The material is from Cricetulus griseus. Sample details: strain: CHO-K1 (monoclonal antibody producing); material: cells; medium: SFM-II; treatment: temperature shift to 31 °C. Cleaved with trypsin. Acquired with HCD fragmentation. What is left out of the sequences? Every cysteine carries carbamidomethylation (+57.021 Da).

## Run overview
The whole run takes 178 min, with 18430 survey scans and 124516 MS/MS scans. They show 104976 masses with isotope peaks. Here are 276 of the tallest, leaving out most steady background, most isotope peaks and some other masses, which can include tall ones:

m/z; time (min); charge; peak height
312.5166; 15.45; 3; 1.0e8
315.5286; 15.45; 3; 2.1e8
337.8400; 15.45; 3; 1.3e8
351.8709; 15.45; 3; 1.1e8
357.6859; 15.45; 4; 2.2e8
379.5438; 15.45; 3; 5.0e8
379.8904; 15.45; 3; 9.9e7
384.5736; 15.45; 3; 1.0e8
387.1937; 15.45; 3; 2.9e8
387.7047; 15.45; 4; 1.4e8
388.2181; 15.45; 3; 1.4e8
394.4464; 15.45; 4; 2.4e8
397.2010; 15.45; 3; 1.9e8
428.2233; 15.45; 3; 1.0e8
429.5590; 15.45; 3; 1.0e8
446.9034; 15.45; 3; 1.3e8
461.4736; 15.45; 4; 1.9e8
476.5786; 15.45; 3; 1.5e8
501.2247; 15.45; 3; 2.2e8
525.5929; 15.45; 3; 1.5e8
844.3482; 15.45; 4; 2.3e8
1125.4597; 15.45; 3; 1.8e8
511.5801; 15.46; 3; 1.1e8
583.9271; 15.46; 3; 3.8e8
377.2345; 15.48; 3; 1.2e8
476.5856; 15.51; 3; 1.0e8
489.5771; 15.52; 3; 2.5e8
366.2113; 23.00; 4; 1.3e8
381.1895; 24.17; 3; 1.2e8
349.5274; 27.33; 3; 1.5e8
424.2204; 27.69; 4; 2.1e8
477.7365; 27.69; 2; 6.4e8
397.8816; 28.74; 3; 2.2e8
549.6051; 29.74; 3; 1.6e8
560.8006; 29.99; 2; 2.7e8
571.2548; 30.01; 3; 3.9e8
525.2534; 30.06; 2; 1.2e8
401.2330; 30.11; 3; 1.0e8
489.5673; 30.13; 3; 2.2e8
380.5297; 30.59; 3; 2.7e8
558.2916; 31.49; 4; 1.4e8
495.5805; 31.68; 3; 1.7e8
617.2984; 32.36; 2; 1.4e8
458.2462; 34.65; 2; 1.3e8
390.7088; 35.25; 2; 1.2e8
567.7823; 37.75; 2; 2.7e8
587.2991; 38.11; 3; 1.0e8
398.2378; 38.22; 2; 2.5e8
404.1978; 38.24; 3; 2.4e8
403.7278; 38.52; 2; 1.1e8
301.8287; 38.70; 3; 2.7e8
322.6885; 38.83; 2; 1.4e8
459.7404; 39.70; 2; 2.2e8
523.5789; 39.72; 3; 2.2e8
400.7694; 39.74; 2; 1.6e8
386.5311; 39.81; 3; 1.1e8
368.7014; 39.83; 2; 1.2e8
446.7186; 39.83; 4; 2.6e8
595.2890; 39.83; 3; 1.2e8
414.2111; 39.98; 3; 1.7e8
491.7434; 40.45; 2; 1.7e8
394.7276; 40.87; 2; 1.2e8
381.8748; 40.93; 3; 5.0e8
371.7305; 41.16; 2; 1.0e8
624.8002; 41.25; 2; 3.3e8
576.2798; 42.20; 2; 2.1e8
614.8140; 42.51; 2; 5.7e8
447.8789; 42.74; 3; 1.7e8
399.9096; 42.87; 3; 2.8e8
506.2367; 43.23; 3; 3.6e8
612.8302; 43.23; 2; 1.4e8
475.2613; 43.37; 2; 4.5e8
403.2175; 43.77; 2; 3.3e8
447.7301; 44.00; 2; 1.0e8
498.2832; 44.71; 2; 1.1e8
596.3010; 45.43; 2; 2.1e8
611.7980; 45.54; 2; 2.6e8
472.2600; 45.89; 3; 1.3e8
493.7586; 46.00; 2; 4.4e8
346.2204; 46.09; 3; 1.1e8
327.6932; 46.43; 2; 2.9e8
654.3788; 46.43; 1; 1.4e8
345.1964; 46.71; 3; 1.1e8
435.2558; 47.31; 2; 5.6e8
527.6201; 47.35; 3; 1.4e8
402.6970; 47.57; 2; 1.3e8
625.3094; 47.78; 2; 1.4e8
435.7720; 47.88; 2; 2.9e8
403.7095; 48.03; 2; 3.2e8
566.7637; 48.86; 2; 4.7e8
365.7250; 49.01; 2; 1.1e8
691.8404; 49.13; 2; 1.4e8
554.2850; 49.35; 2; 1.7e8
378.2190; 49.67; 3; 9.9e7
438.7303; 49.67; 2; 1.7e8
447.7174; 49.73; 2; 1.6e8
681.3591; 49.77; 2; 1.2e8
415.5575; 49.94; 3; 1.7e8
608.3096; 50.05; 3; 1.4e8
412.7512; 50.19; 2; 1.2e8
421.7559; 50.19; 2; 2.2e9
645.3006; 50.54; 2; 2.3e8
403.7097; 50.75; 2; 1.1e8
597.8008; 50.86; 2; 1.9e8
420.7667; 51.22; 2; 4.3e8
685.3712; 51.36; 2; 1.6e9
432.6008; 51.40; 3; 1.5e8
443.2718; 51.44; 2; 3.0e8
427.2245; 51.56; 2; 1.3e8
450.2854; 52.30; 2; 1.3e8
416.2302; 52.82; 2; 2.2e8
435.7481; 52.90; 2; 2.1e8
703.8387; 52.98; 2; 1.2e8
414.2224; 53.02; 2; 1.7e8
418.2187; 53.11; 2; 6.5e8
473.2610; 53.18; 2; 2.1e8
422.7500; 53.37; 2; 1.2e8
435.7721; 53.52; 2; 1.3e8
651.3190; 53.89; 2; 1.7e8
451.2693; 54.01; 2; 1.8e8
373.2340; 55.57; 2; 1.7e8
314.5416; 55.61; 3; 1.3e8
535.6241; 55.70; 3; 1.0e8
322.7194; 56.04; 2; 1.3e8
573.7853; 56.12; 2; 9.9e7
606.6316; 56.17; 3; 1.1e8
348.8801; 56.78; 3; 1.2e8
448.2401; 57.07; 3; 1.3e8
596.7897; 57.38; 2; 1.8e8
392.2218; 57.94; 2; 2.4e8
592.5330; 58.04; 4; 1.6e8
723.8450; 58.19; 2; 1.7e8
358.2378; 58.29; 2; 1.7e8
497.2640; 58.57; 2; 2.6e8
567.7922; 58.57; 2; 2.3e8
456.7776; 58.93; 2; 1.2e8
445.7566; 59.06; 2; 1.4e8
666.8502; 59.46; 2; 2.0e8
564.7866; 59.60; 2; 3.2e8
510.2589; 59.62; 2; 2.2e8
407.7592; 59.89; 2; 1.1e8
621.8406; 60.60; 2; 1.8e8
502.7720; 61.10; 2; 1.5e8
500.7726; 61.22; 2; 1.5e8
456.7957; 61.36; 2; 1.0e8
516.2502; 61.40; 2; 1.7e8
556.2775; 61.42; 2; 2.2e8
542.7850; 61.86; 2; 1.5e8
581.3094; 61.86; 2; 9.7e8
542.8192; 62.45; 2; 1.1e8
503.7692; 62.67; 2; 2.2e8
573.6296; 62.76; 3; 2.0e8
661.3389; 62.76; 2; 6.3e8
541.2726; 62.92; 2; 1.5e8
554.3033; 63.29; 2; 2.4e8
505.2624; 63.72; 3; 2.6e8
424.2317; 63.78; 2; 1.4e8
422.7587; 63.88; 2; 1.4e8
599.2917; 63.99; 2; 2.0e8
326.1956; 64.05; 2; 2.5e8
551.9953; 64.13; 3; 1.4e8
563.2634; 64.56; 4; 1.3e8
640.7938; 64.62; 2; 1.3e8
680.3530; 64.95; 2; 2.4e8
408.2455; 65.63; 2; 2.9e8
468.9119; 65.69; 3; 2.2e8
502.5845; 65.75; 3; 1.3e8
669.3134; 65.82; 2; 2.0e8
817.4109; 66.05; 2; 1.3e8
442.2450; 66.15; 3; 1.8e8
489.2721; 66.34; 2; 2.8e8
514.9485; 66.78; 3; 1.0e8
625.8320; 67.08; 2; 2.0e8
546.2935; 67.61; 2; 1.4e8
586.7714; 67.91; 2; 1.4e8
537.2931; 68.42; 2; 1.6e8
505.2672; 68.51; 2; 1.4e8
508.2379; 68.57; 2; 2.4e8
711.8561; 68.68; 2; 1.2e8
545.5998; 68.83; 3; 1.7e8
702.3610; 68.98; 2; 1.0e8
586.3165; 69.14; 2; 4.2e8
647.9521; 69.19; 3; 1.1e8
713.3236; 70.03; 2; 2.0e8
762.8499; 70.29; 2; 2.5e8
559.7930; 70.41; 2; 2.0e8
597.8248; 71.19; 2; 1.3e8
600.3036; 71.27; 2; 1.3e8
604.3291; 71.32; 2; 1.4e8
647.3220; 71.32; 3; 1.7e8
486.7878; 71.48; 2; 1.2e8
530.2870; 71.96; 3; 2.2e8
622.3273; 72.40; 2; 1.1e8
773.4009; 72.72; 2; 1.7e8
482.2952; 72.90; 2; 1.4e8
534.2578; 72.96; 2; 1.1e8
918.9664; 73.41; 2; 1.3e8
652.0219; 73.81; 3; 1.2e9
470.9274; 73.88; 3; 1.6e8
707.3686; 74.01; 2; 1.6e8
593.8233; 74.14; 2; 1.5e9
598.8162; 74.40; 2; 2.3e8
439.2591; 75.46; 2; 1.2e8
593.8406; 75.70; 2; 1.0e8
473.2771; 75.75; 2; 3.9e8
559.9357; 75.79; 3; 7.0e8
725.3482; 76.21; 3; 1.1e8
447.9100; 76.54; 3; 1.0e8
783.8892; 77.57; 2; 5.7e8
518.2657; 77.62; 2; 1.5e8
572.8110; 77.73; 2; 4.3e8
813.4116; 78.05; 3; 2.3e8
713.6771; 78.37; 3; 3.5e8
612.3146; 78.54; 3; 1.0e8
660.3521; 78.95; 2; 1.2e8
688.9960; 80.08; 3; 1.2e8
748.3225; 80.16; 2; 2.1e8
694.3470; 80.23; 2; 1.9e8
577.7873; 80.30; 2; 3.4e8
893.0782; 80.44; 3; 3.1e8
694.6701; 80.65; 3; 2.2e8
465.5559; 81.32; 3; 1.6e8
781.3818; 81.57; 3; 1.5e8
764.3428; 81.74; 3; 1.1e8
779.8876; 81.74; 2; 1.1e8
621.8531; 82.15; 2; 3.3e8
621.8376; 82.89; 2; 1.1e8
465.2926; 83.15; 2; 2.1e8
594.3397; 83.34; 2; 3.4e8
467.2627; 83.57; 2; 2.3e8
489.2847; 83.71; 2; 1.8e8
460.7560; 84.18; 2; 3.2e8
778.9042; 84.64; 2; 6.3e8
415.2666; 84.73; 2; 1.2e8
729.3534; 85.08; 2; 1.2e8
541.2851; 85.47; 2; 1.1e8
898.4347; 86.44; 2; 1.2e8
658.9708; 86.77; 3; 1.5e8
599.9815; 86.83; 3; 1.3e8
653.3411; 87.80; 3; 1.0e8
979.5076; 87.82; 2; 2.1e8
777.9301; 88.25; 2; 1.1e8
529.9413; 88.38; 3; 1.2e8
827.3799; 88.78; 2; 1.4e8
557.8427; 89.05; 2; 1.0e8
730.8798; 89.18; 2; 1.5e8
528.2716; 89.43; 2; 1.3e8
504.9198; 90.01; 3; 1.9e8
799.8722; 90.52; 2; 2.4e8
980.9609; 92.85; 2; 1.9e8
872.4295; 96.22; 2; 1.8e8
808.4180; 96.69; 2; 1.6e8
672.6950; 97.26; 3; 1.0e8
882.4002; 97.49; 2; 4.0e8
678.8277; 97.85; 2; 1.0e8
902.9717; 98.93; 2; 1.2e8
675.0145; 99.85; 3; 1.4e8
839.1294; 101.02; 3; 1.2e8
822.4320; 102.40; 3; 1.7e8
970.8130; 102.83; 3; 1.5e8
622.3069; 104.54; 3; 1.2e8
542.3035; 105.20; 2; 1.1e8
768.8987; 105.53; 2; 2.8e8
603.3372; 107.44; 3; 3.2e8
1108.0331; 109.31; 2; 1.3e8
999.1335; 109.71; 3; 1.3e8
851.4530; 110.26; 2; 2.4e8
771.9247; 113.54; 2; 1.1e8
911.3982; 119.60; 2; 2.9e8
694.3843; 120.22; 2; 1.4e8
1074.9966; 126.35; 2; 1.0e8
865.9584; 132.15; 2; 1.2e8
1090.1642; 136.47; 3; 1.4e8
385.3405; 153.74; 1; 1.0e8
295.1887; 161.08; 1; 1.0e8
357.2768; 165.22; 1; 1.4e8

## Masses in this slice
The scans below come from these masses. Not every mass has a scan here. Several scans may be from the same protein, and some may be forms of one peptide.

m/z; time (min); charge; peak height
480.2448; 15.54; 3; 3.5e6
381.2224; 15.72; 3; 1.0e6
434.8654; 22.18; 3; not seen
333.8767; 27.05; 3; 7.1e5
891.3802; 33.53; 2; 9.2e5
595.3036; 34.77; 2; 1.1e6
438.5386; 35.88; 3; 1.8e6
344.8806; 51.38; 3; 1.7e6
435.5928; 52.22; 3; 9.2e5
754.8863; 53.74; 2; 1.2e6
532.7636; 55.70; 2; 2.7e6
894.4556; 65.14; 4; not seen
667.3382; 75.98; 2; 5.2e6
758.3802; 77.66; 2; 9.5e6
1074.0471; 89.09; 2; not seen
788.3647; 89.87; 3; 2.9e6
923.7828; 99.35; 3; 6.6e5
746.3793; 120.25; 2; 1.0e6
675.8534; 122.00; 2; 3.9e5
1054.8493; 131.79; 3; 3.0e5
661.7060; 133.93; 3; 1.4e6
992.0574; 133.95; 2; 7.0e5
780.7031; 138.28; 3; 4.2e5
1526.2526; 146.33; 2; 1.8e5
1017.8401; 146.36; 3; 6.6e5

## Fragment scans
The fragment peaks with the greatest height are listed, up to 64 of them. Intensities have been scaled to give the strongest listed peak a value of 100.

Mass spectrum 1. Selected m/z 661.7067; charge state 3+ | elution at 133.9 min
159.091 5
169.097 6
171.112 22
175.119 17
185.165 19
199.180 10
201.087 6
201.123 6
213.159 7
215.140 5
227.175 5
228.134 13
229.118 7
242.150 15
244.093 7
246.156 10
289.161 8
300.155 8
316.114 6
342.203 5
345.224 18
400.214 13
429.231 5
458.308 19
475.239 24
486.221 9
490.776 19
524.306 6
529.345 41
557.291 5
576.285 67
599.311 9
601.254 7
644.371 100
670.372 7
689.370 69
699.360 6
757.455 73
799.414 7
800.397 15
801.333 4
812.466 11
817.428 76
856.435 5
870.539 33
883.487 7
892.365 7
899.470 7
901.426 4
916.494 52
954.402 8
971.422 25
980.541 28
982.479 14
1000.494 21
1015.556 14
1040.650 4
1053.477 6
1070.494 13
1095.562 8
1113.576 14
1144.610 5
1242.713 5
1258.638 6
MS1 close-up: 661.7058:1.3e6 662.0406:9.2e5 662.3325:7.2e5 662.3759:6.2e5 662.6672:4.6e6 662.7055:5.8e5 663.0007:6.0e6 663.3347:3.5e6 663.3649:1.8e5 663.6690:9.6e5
Peak labels: y1 +R = 175.119 | y2 +A = 246.156 | y3 +V = 345.224 | y4 +L = 458.308 | y5 +A = 529.345 | y6 +D = 644.371 | y7 +L = 757.455 | y8 +L = 870.539 | y10 +GL = 1040.650 | y12 +DS = 1242.713 | b2 +LV = 213.159 | b4 +DT = 429.231 | b6 +LQ = 670.372 | b8 +AD = 856.435 | b10 +SG = 1000.494 | b11 +L = 1113.576 | b5-H2O = 524.306 | b10-H2O = 982.479 | b11-H2O = 1095.562 | a2 = 185.165 | int. LDA = 300.155 | int. LLD = 342.203
Putative peptide: LVDTLQADSGLLLDALVAR [0.99]

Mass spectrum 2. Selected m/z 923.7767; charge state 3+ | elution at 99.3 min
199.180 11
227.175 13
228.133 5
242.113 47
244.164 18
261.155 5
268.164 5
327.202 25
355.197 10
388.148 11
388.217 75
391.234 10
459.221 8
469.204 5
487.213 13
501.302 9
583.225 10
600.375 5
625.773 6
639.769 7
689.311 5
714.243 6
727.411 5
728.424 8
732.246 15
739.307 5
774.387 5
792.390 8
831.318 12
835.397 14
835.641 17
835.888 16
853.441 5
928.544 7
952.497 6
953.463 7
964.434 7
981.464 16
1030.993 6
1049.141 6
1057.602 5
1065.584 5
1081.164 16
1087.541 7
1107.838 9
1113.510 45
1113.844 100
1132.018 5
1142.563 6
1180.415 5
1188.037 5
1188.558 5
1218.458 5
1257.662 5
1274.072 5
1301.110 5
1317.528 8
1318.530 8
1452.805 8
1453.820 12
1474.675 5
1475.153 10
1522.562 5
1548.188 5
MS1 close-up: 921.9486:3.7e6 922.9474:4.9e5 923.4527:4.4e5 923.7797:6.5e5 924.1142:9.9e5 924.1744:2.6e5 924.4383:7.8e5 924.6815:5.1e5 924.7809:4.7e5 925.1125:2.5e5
Peak labels: y4 = 388.217 | y5 +I = 501.302 | y6 +V = 600.375 | y7 +Q = 728.424 | y9 +TV = 928.544 | y10 +E = 1057.602 | y14 = 1452.805 | b4 = 388.148 | b5 +V = 487.213 | b12 = 1218.458 | b13 +V = 1317.528 | b5-H2O = 469.204 | a5 = 459.221 | int. PGS = 242.113 | int. PVA = 268.164 | int. VQV = 327.202 | int. IPGS = 355.197 | b13+i = 1318.530 | y14+i = 1453.820
Putative peptide: ANSDVPGDMTDDVPVAQETVQVIPGSK [0.90]

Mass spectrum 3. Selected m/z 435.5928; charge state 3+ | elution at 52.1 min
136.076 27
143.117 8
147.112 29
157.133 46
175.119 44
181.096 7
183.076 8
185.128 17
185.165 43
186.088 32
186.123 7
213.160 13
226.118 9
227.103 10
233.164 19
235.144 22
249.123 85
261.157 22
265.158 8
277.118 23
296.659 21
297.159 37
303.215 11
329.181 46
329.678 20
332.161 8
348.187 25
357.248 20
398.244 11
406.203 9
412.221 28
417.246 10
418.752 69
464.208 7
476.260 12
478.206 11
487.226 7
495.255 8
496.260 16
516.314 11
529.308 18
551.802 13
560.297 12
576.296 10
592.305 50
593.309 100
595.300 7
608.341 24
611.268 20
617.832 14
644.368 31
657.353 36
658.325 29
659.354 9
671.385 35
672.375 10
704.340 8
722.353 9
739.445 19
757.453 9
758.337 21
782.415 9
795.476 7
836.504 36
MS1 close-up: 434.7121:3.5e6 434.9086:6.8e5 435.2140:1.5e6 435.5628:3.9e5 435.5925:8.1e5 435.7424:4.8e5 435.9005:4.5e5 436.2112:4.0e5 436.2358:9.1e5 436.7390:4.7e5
Peak labels: y1 +R = 175.119 | y2 +K = 303.215 | y4 +PE = 529.308 | y4^2 = 265.158 | y6 +PI = 739.445 | y7 +P = 836.504 | y7^2 = 418.752 | b2 +AI = 185.128 | a2 = 157.133
Putative peptide: AIANVPPIPEKR [0.99]

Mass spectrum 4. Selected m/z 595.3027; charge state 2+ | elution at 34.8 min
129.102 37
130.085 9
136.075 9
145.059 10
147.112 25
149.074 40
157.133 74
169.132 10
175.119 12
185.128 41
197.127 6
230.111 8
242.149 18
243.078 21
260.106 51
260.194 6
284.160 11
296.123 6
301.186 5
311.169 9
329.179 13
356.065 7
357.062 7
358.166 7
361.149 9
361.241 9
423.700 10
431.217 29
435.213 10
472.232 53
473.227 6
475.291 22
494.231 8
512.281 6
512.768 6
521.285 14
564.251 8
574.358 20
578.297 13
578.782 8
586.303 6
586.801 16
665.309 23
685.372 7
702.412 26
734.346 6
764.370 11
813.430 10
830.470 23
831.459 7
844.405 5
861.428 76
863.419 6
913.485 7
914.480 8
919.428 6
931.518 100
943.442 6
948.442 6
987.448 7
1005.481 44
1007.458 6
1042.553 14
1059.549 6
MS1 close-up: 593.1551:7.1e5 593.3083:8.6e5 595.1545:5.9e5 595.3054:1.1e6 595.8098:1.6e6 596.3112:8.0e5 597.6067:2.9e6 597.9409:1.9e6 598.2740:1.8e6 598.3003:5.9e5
Peak labels: y1 +K = 147.112 | y4 +SNS = 435.213 | y6 +TE = 665.309 | y7 +V = 764.370 | y8 +P = 861.428 | y8^2 = 431.217 | y10 +GS = 1005.481 | b2 +AL = 185.128 | b3 +G = 242.149 | b4 +S = 329.179 | y1-H2O = 129.102 | y1-NH3 = 130.085 | y8-NH3 = 844.405 | b4-H2O = 311.169 | a2 = 157.133 | a4 = 301.186 | precursor-H2O^2 = 586.303 | int. SPV = 284.160
Putative peptide: ALGSPVTESNSK [0.99]

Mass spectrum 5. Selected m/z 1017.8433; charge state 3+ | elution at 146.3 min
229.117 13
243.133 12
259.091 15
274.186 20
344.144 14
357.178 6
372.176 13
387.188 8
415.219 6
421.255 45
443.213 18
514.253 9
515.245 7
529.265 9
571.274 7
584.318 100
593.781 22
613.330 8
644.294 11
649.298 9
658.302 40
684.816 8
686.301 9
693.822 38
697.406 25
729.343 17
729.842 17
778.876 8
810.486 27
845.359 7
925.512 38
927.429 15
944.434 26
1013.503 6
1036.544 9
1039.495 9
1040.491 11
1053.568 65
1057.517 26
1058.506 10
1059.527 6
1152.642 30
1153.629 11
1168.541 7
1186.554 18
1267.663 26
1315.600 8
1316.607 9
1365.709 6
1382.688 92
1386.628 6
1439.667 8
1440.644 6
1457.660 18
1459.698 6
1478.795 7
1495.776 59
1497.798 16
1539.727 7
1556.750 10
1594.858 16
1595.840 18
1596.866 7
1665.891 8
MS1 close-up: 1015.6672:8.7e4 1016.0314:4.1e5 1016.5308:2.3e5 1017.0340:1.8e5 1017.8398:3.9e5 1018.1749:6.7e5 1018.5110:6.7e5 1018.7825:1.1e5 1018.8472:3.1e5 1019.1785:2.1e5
Peak labels: y2 +VR = 274.186 | y3 +F = 421.255 | y4 +Y = 584.318 | y5 +I = 697.406 | y6 +L = 810.486 | y7 +D = 925.512 | y8 +Q = 1053.568 | y9 +V = 1152.642 | y10 +D = 1267.663 | y11 +D = 1382.688 | y12 +L = 1495.776 | y13 +V = 1594.858 | y14 +A = 1665.891 | b2 +DL = 229.117 | b4 +GT = 387.188 | b5 +Q = 515.245 | b6 +E = 644.294 | b8 +NS = 845.359 | b9 +V = 944.434 | b10 +L = 1057.517 | b11 +E = 1186.554 | b12 +E = 1315.600 | b13 +A = 1386.628 | b14 +A = 1457.660 | b15 +V = 1556.750 | y8-NH3 = 1036.544 | b10-H2O = 1039.495 | b10-NH3 = 1040.491 | b11-H2O = 1168.541 | b14-H2O = 1439.667 | b14-NH3 = 1440.644 | b15-NH3 = 1539.727 | int. LE = 243.133 | int. EE = 259.091 | int. LDD = 344.144 | int. QDL = 357.178 | int. LEE = 372.176 | int. LEEA = 443.213 | b12+i = 1316.607
Putative peptide: DLGTQENSVLEEAAVLDDVQDLIYFVR [0.99]

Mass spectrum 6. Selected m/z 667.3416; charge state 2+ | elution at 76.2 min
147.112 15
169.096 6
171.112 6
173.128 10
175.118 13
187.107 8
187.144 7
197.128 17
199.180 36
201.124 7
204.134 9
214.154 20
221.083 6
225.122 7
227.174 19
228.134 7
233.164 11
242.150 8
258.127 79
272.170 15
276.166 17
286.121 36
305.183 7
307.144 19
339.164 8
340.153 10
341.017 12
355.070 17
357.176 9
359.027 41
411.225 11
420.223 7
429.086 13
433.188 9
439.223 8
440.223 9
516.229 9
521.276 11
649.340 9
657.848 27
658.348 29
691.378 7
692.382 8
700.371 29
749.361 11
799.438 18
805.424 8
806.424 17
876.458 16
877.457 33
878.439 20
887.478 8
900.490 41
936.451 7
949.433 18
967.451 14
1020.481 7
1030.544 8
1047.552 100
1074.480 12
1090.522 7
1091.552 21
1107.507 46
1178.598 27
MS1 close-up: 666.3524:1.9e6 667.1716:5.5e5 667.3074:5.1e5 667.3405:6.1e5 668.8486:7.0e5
Peak labels: y1 +R = 175.118 | y2 +T = 276.166 | y6 = 749.361 | y8 +AE = 949.433 | y9 +A = 1020.481 | y10 +S = 1107.507 | b2 +IL = 227.174 | a2 = 199.180
Putative peptide: ILSAAENMLDTR [0.99]

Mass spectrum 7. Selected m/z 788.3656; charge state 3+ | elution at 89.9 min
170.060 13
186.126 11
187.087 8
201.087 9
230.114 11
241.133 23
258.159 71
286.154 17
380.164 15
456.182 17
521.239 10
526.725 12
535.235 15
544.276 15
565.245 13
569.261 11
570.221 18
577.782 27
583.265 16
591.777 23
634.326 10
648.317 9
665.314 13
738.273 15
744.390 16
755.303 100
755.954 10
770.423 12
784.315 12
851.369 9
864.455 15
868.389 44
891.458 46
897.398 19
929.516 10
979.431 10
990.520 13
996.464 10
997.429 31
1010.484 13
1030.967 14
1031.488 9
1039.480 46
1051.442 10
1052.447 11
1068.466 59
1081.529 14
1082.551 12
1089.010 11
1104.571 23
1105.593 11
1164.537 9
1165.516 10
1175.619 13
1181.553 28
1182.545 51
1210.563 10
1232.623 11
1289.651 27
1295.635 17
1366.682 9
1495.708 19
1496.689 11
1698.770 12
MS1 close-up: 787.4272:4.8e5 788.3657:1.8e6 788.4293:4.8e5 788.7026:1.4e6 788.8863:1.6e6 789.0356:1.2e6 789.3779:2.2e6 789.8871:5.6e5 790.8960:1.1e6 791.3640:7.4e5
Peak labels: y4 = 456.182 | y5 +N = 570.221 | y7 +GQ = 755.303 | y8 +I = 868.389 | y9 +E = 997.429 | y10 +A = 1068.466 | y11 +I = 1181.553 | y15 = 1698.770 | y19^2 = 1039.480 | y20^2 +V = 1089.010 | b2 +WV = 286.154 | b6 = 665.314 | b9^2 +PCF = 535.235 | b10 +I = 1182.545 | b10^2 = 591.777 | b11 +I = 1295.635 | b11^2 = 648.317 | b13 +AE = 1495.708 | y7-NH3 = 738.273 | y8-NH3 = 851.369 | y19-NH3^2 = 1030.967 | b9-H2O = 1051.442 | b9-NH3 = 1052.447 | b9-NH3^2 = 526.725 | b10-H2O = 1164.537 | b10-NH3 = 1165.516 | b10-NH3^2 = 583.265 | a2 = 258.159 | int. AE = 201.087 | int. QNH = 380.164
Putative peptide: WVGGQHPCFIIAEIGQNHQGD [0.99]

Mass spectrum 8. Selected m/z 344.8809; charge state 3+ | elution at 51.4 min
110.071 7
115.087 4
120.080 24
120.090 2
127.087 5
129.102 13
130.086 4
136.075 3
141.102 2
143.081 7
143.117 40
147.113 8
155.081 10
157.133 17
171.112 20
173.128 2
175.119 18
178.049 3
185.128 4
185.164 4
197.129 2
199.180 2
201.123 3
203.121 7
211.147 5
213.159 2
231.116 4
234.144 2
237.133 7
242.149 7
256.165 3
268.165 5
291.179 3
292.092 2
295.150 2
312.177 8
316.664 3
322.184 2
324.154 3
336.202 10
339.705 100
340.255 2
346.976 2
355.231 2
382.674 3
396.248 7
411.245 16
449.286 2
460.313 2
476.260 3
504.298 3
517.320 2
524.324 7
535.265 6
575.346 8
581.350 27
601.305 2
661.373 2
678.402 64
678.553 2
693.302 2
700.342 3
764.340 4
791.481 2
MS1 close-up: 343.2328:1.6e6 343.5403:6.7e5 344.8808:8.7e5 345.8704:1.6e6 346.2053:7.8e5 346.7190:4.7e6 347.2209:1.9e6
Peak labels: nothing assigned
Putative peptide: no peptide assigned

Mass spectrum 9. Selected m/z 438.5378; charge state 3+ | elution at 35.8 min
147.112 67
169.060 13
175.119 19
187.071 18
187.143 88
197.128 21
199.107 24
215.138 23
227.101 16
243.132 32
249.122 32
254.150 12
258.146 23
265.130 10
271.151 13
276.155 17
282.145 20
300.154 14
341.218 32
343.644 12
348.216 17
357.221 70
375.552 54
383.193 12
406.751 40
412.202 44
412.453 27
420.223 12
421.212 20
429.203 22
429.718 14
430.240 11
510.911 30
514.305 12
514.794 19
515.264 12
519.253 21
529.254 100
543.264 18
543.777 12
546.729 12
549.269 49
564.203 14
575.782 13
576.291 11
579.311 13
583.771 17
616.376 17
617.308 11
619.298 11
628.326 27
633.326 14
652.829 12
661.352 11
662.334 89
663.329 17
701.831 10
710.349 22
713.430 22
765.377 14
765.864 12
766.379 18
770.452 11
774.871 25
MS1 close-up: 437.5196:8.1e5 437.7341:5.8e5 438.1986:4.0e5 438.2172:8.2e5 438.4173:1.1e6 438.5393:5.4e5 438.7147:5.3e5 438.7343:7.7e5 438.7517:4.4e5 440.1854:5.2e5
Peak labels: y1 +R = 175.119 | y4 +PCP = 529.254 | y4^2 = 265.130 | y5 +V = 628.326 | y6 +H = 765.377 | y6^2 = 383.193 | y9^2 +NSA = 519.253 | y10^2 +E = 583.771 | b6^2 = 343.644 | a2 = 249.122
Putative peptide: FENSAHVPCPR [0.99]

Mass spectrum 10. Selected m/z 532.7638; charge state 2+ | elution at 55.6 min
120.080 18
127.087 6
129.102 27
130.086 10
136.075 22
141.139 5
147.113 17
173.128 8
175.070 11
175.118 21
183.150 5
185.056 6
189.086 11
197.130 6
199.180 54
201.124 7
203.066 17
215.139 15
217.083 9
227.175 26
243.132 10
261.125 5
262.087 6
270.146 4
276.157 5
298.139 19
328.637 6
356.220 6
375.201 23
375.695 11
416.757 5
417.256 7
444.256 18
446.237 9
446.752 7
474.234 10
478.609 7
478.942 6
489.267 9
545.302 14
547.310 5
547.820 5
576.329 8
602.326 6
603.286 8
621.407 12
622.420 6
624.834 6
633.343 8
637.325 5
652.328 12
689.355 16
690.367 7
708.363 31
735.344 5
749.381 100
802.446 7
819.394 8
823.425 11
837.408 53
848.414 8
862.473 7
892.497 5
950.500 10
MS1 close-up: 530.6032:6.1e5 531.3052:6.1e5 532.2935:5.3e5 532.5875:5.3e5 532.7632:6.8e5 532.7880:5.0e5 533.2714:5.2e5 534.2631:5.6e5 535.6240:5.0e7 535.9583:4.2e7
Peak labels: y1 +K = 147.113 | y2 +E = 276.157 | y4 +NV = 489.267 | y5 +Y = 652.328 | y6 +P = 749.381 | y6^2 = 375.201 | y7 +L = 862.473 | b2 +DS = 203.066 | y1-H2O = 129.102 | y1-NH3 = 130.086 | b2-H2O = 185.056 | b3-H2O = 298.139 | a2 = 175.070 | int. PYNV = 474.234 | imm. Y = 136.075
Putative peptide: DSLPYNVEK [0.99]

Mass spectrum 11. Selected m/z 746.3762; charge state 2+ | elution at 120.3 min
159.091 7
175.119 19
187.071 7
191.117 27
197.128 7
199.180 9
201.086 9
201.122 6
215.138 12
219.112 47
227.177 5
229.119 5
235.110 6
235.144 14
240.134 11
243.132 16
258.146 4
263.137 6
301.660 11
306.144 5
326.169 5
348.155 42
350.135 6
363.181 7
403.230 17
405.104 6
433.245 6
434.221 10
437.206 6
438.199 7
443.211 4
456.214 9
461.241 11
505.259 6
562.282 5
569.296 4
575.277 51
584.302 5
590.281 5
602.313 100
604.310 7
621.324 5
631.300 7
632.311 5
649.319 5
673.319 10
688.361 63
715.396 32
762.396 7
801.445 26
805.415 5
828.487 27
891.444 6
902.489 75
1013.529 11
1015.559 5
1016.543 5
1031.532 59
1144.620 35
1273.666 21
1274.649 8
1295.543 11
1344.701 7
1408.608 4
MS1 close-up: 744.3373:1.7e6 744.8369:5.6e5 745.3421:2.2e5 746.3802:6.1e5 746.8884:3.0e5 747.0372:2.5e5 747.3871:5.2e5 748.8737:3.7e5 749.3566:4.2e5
Peak labels: y1 +R = 175.119 | y3 +ID = 403.230 | y5 +GD = 575.277 | y6 +L = 688.361 | y7 +I = 801.445 | y8 +T = 902.489 | y9 +E = 1031.532 | y10 +L = 1144.620 | y11 +E = 1273.666 | y12 +A = 1344.701 | b2 +FA = 219.112 | b3 +E = 348.155 | b4 +L = 461.241 | b5 +E = 590.281 | y9-H2O = 1013.529 | b6-H2O = 673.319 | a2 = 191.117 | a4 = 433.245 | a5 = 562.282 | int. TI-H2O = 197.128 | int. IL-CO = 199.180 | int. AE = 201.086 | int. DI-CO = 201.122 | int. TI = 215.138 | int. IL = 227.177 | int. DI = 229.119 | int. EL = 243.132 | int. AELE = 443.211
Putative peptide: FAELETILGDIDR [0.90]

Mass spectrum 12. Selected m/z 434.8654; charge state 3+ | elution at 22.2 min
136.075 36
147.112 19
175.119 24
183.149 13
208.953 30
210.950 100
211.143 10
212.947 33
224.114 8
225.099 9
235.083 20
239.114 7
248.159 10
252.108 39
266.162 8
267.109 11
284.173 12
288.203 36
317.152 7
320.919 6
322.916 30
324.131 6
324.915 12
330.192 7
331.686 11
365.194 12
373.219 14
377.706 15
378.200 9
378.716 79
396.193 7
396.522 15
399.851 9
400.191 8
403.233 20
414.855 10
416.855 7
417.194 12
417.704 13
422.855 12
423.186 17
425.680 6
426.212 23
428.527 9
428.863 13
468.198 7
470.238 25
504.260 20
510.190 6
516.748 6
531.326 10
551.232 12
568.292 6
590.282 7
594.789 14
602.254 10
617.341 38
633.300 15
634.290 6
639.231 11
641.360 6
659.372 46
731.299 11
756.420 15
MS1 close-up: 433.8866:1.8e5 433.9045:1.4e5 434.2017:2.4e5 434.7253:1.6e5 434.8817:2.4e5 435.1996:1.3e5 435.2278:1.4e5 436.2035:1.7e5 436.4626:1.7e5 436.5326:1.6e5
Peak labels: y1 +K = 147.112 | y2 +H = 284.173 | y4 +GE = 470.238 | y5 +Y = 633.300 | y5^2 = 317.152 | b2 +HS = 225.099 | b4 +WG = 468.198 | y2-H2O = 266.162 | y3-NH3 = 396.193 | b5-H2O = 551.232 | precursor-H2O^3 = 428.863 | imm. Y = 136.075
Putative peptide: HSWGTTYGEHK [0.99]

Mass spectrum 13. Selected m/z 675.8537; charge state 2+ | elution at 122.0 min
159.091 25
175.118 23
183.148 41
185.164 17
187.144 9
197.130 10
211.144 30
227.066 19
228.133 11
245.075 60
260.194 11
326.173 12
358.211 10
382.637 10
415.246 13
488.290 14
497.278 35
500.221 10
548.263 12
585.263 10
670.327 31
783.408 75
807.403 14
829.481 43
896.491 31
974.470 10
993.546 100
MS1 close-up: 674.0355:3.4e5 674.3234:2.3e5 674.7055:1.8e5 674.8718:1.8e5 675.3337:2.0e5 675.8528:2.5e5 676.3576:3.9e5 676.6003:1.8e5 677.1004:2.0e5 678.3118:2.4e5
Peak labels: y1 +R = 175.118 | y5 = 670.327 | y6 +I = 783.408 | y7 +I = 896.491 | y8 +P = 993.546 | y8^2 = 497.278 | b2 +ED = 245.075 | b2-H2O = 227.066 | int. LP-CO = 183.148 | int. LP = 211.144 | int. IN = 228.133
Putative peptide: EDLPIINSFFR [0.99]

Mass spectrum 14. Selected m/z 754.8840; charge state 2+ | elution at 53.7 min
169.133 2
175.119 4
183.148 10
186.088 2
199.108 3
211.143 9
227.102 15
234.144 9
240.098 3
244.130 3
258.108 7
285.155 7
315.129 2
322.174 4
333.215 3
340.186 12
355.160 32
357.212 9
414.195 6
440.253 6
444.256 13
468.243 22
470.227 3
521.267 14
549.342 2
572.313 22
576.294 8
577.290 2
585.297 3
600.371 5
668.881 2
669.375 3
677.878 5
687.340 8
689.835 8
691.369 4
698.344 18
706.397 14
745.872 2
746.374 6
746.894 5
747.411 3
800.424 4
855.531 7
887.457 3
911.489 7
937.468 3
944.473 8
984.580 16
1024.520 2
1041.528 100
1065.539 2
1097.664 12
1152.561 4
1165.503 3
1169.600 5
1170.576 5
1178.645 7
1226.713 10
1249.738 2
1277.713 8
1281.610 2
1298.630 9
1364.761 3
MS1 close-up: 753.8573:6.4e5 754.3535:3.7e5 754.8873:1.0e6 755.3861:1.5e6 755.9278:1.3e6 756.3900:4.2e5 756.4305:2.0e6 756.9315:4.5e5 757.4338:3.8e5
Peak labels: y1 +R = 175.119 | y4 +PAT = 444.256 | y5 +Q = 572.313 | y6 +D = 687.340 | y7 +L = 800.424 | y8 +S = 887.457 | y9 +G = 944.473 | y10 +P = 1041.528 | y10^2 = 521.267 | y11^2 +Q = 585.297 | y12 +E = 1298.630 | y13^2 +P = 698.344 | b2 +LP = 211.143 | b3 +E = 340.186 | b4 +Q = 468.243 | b9 = 937.468 | y11-NH3 = 1152.561 | y11-H2O^2 = 576.294 | y12-NH3 = 1281.610 | y13-NH3^2 = 689.835 | b3-H2O = 322.174 | a2 = 183.148 | a4 = 440.253 | precursor-NH3^2 = 746.374 | int. PE-CO = 199.108 | int. PE = 227.102 | int. EQ-H2O = 240.098 | int. EQ = 258.108 | int. PEQ = 355.160
Putative peptide: LPEQPGSLDQPATR [0.99]

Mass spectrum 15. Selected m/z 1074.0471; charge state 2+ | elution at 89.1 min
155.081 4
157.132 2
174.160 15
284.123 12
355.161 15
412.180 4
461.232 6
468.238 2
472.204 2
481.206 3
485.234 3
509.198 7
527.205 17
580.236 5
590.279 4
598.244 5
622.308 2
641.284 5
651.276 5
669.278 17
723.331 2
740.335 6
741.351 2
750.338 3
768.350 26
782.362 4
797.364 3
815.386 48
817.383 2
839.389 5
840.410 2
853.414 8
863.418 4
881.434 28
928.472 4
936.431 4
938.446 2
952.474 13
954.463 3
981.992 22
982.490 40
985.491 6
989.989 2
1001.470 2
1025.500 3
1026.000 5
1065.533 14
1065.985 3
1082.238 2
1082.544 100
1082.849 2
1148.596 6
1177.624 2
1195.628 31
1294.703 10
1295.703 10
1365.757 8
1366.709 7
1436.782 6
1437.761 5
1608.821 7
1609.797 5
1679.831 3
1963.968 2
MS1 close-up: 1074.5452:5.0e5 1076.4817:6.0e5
Peak labels: y4 = 461.232 | y5 +E = 590.279 | y7 +PQ = 815.386 | y8 +L = 928.472 | y9 +G = 985.491 | y10 +P = 1082.544 | y11 +L = 1195.628 | y12 +V = 1294.703 | y13 +A = 1365.757 | y14 +A = 1436.782 | y16 +GD = 1608.821 | y17 +A = 1679.831 | y20^2 +PGE = 981.992 | b5 = 468.238 | b9 = 782.362 | b10 +A = 853.414 | b11 +V = 952.474 | y7-H2O = 797.364 | y11-H2O = 1177.624 | a2 = 157.132 | precursor-NH3^2 = 1065.533 | int. PG = 155.081 | int. PGE = 284.123 | int. PQE = 355.161 | int. PQEG = 412.180 | int. PGEAGD = 527.205 | int. PQEGQE = 669.278 | y20^2+i = 982.490 | y12+i = 1295.703
Putative peptide: AIPGEAGDAAVLPGLPQEGQEK [0.99]

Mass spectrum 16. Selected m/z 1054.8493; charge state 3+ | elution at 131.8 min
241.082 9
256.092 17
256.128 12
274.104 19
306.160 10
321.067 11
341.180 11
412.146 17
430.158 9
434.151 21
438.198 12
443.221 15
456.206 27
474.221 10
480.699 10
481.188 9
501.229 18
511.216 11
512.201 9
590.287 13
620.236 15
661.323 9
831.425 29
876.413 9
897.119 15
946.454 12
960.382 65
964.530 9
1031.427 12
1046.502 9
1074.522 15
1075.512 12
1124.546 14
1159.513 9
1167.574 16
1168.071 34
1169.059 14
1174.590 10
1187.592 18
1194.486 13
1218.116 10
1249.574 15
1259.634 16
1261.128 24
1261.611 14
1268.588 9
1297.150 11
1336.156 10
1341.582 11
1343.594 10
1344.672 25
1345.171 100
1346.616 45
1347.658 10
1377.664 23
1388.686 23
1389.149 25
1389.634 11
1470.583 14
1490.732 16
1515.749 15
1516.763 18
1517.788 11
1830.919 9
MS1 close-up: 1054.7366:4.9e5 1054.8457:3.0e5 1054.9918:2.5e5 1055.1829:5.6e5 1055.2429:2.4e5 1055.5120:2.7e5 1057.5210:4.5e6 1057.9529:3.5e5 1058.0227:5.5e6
Peak labels: y2 +MR = 306.160 | y3 +H = 443.221 | y4 +F = 590.287 | y5 +A = 661.323 | y7 +GL = 831.425 | y8 +D = 946.454 | y9 +Q(deam) = 1075.512 | y11 +AL = 1259.634 | y14 +GIS = 1516.763 | y21^2 = 1124.546 | y22^2 +S = 1168.071 | y24^2 +SV = 1261.128 | y26^2 +PA = 1345.171 | y27^2 +S = 1388.686 | b3 +EGS = 274.104 | b5 +LS = 474.221 | y26-H2O^2 = 1336.156 | b3-H2O = 256.092 | b5-H2O = 456.206 | int. SPA = 256.128
Putative peptide: EGSLSPASVSSDTLSDLGISALQ(deam)DGLAFHMR [0.55]

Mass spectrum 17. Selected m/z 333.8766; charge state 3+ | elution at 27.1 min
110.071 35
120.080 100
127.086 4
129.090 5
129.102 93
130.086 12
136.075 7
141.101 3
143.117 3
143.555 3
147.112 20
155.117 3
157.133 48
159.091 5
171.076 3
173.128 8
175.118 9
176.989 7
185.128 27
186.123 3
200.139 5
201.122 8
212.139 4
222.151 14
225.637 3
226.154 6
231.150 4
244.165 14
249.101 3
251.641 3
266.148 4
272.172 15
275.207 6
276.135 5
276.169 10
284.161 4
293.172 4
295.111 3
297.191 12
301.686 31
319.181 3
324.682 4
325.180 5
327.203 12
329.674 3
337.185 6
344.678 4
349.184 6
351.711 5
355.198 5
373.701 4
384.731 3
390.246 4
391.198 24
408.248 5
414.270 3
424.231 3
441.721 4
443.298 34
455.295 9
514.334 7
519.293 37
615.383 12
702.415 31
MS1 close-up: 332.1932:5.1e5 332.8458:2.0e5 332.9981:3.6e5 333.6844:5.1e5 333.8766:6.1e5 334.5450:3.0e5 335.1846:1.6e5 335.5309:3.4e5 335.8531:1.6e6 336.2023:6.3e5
Peak labels: y1 +K = 147.112 | y2 +K = 275.207 | y4 +PA = 443.298 | y4^2 = 222.151 | y5 +A = 514.334 | y6 +T = 615.383 | y7 +S = 702.415 | y7^2 = 351.711 | y8^2 +L = 408.248 | b2 +IA = 185.128 | y1-H2O = 129.102 | y1-NH3 = 130.086 | a2 = 157.133 | int. PAK = 297.191
Putative peptide: IALSTAPAKK [0.99]

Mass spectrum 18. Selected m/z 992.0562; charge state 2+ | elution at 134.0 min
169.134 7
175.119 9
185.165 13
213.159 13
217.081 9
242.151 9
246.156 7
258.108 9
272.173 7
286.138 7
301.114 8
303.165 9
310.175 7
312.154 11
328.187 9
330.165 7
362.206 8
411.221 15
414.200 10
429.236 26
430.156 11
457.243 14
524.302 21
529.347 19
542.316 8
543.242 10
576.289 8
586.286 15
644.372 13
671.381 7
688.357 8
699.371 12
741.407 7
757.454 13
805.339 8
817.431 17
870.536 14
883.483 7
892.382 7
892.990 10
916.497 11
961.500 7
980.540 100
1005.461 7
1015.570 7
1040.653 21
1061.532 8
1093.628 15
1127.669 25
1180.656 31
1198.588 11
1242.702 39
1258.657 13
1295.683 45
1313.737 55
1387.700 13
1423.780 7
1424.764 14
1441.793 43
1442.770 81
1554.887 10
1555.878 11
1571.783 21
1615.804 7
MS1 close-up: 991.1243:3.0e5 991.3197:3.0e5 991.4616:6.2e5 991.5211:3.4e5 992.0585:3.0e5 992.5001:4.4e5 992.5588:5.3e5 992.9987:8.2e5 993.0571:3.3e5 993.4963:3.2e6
The same neutral mass as scan 1, in a different charge state and at about the same time. Recurring here: scan 1's y1, y2, y5, y6, y7, y8, y10 and y12.
Peak labels: y1 +R = 175.119 | y2 +A = 246.156 | y5 +ALV = 529.347 | y6 +D = 644.372 | y7 +L = 757.454 | y8 +L = 870.536 | y10 +GL = 1040.653 | y11 +S = 1127.669 | y12 +D = 1242.702 | y13 +A = 1313.737 | y14 +Q = 1441.793 | y15 +L = 1554.887 | b2 +LV = 213.159 | b3 +D = 328.187 | b4 +T = 429.236 | b5 +L = 542.316 | b7 +QA = 741.407 | y14-H2O = 1423.780 | y14-NH3 = 1424.764 | b3-H2O = 310.175 | b4-H2O = 411.221 | b5-H2O = 524.302 | a2 = 185.165 | int. DTL-H2O = 312.154 | int. DTL = 330.165 | y15+i = 1555.878
Putative peptide: LVDTLQADSGLLLDALVAR [0.99]
Probably mixed in: IGDQEFDSLPALLEFYK (2+, m/z 993.00): b3 = 286.138 | b4 = 414.200 | y3 = 457.243 | b5 = 543.242 | y4 = 586.286 | y5 = 699.371 | b7 = 805.339 | y8 = 980.540 | y9 = 1093.628 | y10 = 1180.656 | y11 = 1295.683

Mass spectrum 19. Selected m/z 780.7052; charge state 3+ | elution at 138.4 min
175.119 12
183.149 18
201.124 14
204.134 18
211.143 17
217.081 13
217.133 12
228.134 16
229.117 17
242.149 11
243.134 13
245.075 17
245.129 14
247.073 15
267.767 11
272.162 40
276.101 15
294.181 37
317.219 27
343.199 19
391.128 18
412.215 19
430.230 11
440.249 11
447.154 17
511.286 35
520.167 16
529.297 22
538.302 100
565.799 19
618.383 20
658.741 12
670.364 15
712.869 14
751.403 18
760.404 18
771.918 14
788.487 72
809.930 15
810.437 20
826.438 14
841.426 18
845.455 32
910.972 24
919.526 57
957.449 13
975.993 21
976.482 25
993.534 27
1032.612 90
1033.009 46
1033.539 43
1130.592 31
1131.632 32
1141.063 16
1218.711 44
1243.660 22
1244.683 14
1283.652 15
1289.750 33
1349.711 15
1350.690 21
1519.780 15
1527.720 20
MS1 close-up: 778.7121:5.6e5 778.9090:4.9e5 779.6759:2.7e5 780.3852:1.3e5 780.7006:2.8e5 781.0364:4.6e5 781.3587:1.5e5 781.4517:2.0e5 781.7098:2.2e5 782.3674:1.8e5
Peak labels: y2 +FK = 294.181 | y4 +PF = 538.302 | y6 +NV = 751.403 | y8 +EL = 993.534 | y9 +H = 1130.592 | y9^2 = 565.799 | y10 +L = 1243.660 | y12 +EF = 1519.780 | y12^2 = 760.404 | y13^2 +V = 809.930 | y14^2 +A = 845.455 | y15^2 +M = 910.972 | y17^2 +DE = 1033.009 | b3 +SGM = 276.101 | b4 +D = 391.128 | b5 +E = 520.167 | int. DEMA = 447.154 | y13^2+i = 810.437
Putative peptide: SGMDEMAVEFLHELNVPFFK [0.99]

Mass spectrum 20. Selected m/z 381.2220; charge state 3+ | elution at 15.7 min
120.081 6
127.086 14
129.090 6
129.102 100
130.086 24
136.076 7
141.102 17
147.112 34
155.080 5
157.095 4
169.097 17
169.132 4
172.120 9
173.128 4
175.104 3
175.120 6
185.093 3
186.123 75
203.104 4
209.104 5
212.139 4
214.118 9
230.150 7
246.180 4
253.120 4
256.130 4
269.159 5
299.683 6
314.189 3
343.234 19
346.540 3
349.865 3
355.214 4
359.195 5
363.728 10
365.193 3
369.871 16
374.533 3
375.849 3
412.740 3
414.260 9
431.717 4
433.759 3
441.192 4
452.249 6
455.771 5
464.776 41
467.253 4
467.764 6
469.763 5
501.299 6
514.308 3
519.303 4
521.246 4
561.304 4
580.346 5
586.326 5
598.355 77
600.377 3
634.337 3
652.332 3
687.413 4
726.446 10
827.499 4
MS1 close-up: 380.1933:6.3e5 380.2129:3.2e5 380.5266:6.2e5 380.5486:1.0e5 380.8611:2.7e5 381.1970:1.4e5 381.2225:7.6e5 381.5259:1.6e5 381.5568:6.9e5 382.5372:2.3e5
Peak labels: y1 +K = 147.112 | y2 +V = 246.180 | y3 +P = 343.234 | y3^2 = 172.120 | y5 +SA = 501.299 | y6 +P = 598.355 | y6^2 = 299.683 | y7 +K = 726.446 | y7^2 = 363.728 | y8 +T = 827.499 | y9^2 +T = 464.776 | y10^2 +V = 514.308 | b2 +NV = 214.118 | y1-H2O = 129.102 | y1-NH3 = 130.086 | y6-H2O = 580.346 | y7-NH3^2 = 355.214 | y9-H2O^2 = 455.771 | a2 = 186.123 | int. AP-CO = 141.102 | int. PS-CO = 157.095 | int. AP = 169.097 | int. PS = 185.093 | int. TT = 203.104 | int. TK-H2O = 212.139 | int. TK = 230.150 | int. PSA = 256.130 | int. PSAPV = 452.249
Putative peptide: NVTTKPSAPVK [0.99]

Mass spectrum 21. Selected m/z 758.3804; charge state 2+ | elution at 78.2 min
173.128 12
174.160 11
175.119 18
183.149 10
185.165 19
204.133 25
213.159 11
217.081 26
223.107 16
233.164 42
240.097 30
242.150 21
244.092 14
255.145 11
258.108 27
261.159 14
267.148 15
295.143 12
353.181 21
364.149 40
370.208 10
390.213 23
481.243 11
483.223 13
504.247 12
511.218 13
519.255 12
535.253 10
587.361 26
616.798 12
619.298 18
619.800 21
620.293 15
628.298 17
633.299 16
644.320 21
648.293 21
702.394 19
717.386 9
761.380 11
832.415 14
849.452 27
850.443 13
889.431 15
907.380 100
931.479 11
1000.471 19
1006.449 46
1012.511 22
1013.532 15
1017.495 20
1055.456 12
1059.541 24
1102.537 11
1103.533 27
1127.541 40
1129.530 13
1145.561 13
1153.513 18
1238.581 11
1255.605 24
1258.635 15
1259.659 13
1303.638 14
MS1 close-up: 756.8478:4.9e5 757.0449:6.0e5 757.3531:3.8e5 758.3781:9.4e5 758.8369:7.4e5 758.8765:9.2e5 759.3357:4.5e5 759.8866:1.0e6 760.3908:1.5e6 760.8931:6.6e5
Peak labels: y2 +GK = 204.133 | y3 +W = 390.213 | y4 +E = 519.255 | y5 +E = 648.293 | y6 +I = 761.380 | y7 +Q = 889.431 | y8 +Q = 1017.495 | y9 +Q = 1145.561 | y10 +L = 1258.635 | b2 +EQ = 258.108 | y8-NH3 = 1000.471 | y9-H2O = 1127.541 | b2-H2O = 240.097 | b3-H2O = 353.181 | b4-H2O = 481.243 | b7-H2O = 850.443 | int. QLQ = 370.208
Putative peptide: EQLQQQIEEWGK [0.90]
Probably mixed in: FLQDYFDGNLKR (2+, m/z 758.38): y1 = 175.119 | b2 = 261.159 | b4 = 504.247 | y5 = 587.361 | y7 = 849.452 | y8 = 1012.511 | y10 = 1255.605

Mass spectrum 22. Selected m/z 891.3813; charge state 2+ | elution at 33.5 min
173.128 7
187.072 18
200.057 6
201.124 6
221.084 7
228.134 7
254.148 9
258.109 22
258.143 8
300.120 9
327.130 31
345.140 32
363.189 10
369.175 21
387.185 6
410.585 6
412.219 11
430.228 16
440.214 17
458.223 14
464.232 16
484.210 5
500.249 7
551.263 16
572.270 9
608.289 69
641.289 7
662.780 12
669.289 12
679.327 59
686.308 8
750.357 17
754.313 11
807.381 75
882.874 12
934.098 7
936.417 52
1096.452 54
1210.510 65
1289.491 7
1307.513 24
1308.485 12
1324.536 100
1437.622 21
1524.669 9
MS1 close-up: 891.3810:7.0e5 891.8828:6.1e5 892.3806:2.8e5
Peak labels: y3 +SEK = 363.189 | y4 +T = 464.232 | y5 +S = 551.263 | y6 +G = 608.289 | y7 +A = 679.327 | y8 +A = 750.357 | y9 +G = 807.381 | y10 +E = 936.417 | y11 +C = 1096.452 | y12 +N = 1210.510 | y13 +N = 1324.536 | y13^2 = 662.780 | y14 +L = 1437.622 | y15 +S = 1524.669 | b2 +AD = 187.072 | b3 +A = 258.109 | b4 +S = 345.140 | b5 +L = 458.223 | b6 +N = 572.270 | b7 +N = 686.308 | y2-H2O = 258.143 | y13-NH3 = 1307.513 | y15-NH3^2 = 754.313 | b4-H2O = 327.130 | b5-H2O = 440.214 | b7-NH3 = 669.289 | a5 = 430.228 | precursor-NH3^2 = 882.874 | int. SL-CO = 173.128 | int. SL = 201.124 | int. LN = 228.134 | int. DASL = 387.185
Putative peptide: ADASLNNCEGAAGSTSEK [0.99]

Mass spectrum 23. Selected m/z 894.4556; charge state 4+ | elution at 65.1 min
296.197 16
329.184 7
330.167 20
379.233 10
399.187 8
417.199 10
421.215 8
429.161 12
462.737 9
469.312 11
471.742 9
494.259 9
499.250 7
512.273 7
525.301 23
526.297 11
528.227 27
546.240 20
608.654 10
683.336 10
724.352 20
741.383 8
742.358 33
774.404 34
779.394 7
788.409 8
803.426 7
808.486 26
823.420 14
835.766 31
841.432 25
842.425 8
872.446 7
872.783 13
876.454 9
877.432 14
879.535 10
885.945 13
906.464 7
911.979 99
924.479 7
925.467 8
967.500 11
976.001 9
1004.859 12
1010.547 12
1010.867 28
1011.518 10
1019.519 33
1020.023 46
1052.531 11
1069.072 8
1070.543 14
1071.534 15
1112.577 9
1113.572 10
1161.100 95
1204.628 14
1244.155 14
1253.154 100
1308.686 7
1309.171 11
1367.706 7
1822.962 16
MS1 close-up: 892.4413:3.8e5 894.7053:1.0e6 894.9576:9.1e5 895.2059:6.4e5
Peak labels: y4 = 469.312 | y7 +PEL = 808.486 | y8 +A = 879.535 | y17 = 1822.962 | y17^2 = 911.979 | y18^2 +Q = 976.001 | y19^2 +S = 1019.519 | y20^2 +V = 1069.072 | y21^2 +S = 1112.577 | y22^2 +P = 1161.100 | y22^3 = 774.404 | y23^2 +S = 1204.628 | y23^3 = 803.426 | y24^2 +P = 1253.154 | y24^3 = 835.766 | y26^2 +TQ = 1367.706 | y29^3 +PVV = 1010.547 | b3 +TEV = 330.167 | b4 +S = 417.199 | b5 +E = 546.240 | b7 +PV = 742.358 | b8 +V = 841.432 | b10 +TQ = 1070.543 | y18-NH3^2 = 967.500 | y24-H2O^2 = 1244.155 | y25-NH3^2 = 1308.686 | b4-H2O = 399.187 | b5-H2O = 528.227 | b7-H2O = 724.352 | b8-H2O = 823.420 | b9-H2O = 924.479 | b10-H2O = 1052.531 | int. PVV = 296.197 | int. VTQ = 329.184 | int. PSVSQ = 499.250 | int. PVVTQ = 525.301 | y19^2+i = 1020.023
Putative peptide: TEVSEPVVTQPSPSVSQPSASQSEEKAPELPKPK [0.90]

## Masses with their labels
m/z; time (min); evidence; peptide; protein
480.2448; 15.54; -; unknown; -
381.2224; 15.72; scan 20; NVTTKPSAPVK; Rbbp6
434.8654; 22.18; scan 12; HSWGTTYGEHK; Nans
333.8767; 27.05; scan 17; IALSTAPAKK; Rbbp6
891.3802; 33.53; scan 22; ADASLNNCEGAAGSTSEK; Zfand5
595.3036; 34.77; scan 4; ALGSPVTESNSK; Mia3
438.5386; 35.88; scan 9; FENSAHVPCPR; Acaca
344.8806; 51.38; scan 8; unknown; -
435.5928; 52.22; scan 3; AIANVPPIPEKR; Crnkl1
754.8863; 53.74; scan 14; LPEQPGSLDQPATR; Mia3
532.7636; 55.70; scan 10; DSLPYNVEK; Mia3
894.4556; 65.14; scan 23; TEVSEPVVTQPSPSVSQPSASQSEEKAPELPKPK; Zfand5
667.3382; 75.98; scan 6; ILSAAENMLDTR; Mia3
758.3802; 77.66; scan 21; EQLQQQIEEWGK; Mia3
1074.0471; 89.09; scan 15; AIPGEAGDAAVLPGLPQEGQEK; Rmdn3
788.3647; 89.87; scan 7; WVGGQHPCFIIAEIGQNHQGD; Nans
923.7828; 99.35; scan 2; ANSDVPGDMTDDVPVAQETVQVIPGSK; Osbpl2
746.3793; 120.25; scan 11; FAELETILGDIDR; Crnkl1
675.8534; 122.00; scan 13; EDLPIINSFFR; Mia3
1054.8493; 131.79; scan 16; EGSLSPASVSSDTLSDLGISALQ(deam)DGLAFHMR (uncertain); Acaca, if the peptide is right
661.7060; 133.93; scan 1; LVDTLQADSGLLLDALVAR; Nol3
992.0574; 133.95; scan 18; LVDTLQADSGLLLDALVAR; Nol3
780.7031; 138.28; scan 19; SGMDEMAVEFLHELNVPFFK; Nans
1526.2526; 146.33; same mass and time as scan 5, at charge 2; DLGTQENSVLEEAAVLDDVQDLIYFVR; Mia3
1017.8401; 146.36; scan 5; DLGTQENSVLEEAAVLDDVQDLIYFVR; Mia3

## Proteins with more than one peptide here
- Scans 3 and 11: 2 peptides of Crooked neck-like protein 1 (Crnkl1, G3GVV2). These scans cover residues 356-367 and 485-497 of its 690 residues.
- Scans 4, 5, 6, 10, 13, 14 and 21: 7 peptides of Transport and Golgi organization protein 1 homolog (Mia3, A0A9J7JJW1). These scans cover residues 558-569, 888-898, 932-940, 953-964, 970-996, 1044-1057 and 1389-1400 of its 1957 residues.
- Scans 7, 12 and 19: 3 peptides of N-acetylneuraminate-9-phosphate synthase (Nans, A0A8C2N8U5). These scans cover residues 12-32, 75-85 and 112-131 of its 359 residues.
- Scans 17 and 20: 2 peptides of E3 ubiquitin-protein ligase RBBP6 (Rbbp6, A0A9J7FVJ3). These scans cover residues 1199-1208 and 1351-1361 of its 1790 residues.
- Scans 22 and 23: 2 peptides of AN1-type zinc finger protein 5 (Zfand5, G3IGW8). These scans cover residues 69-86 and 117-150 of its 213 residues.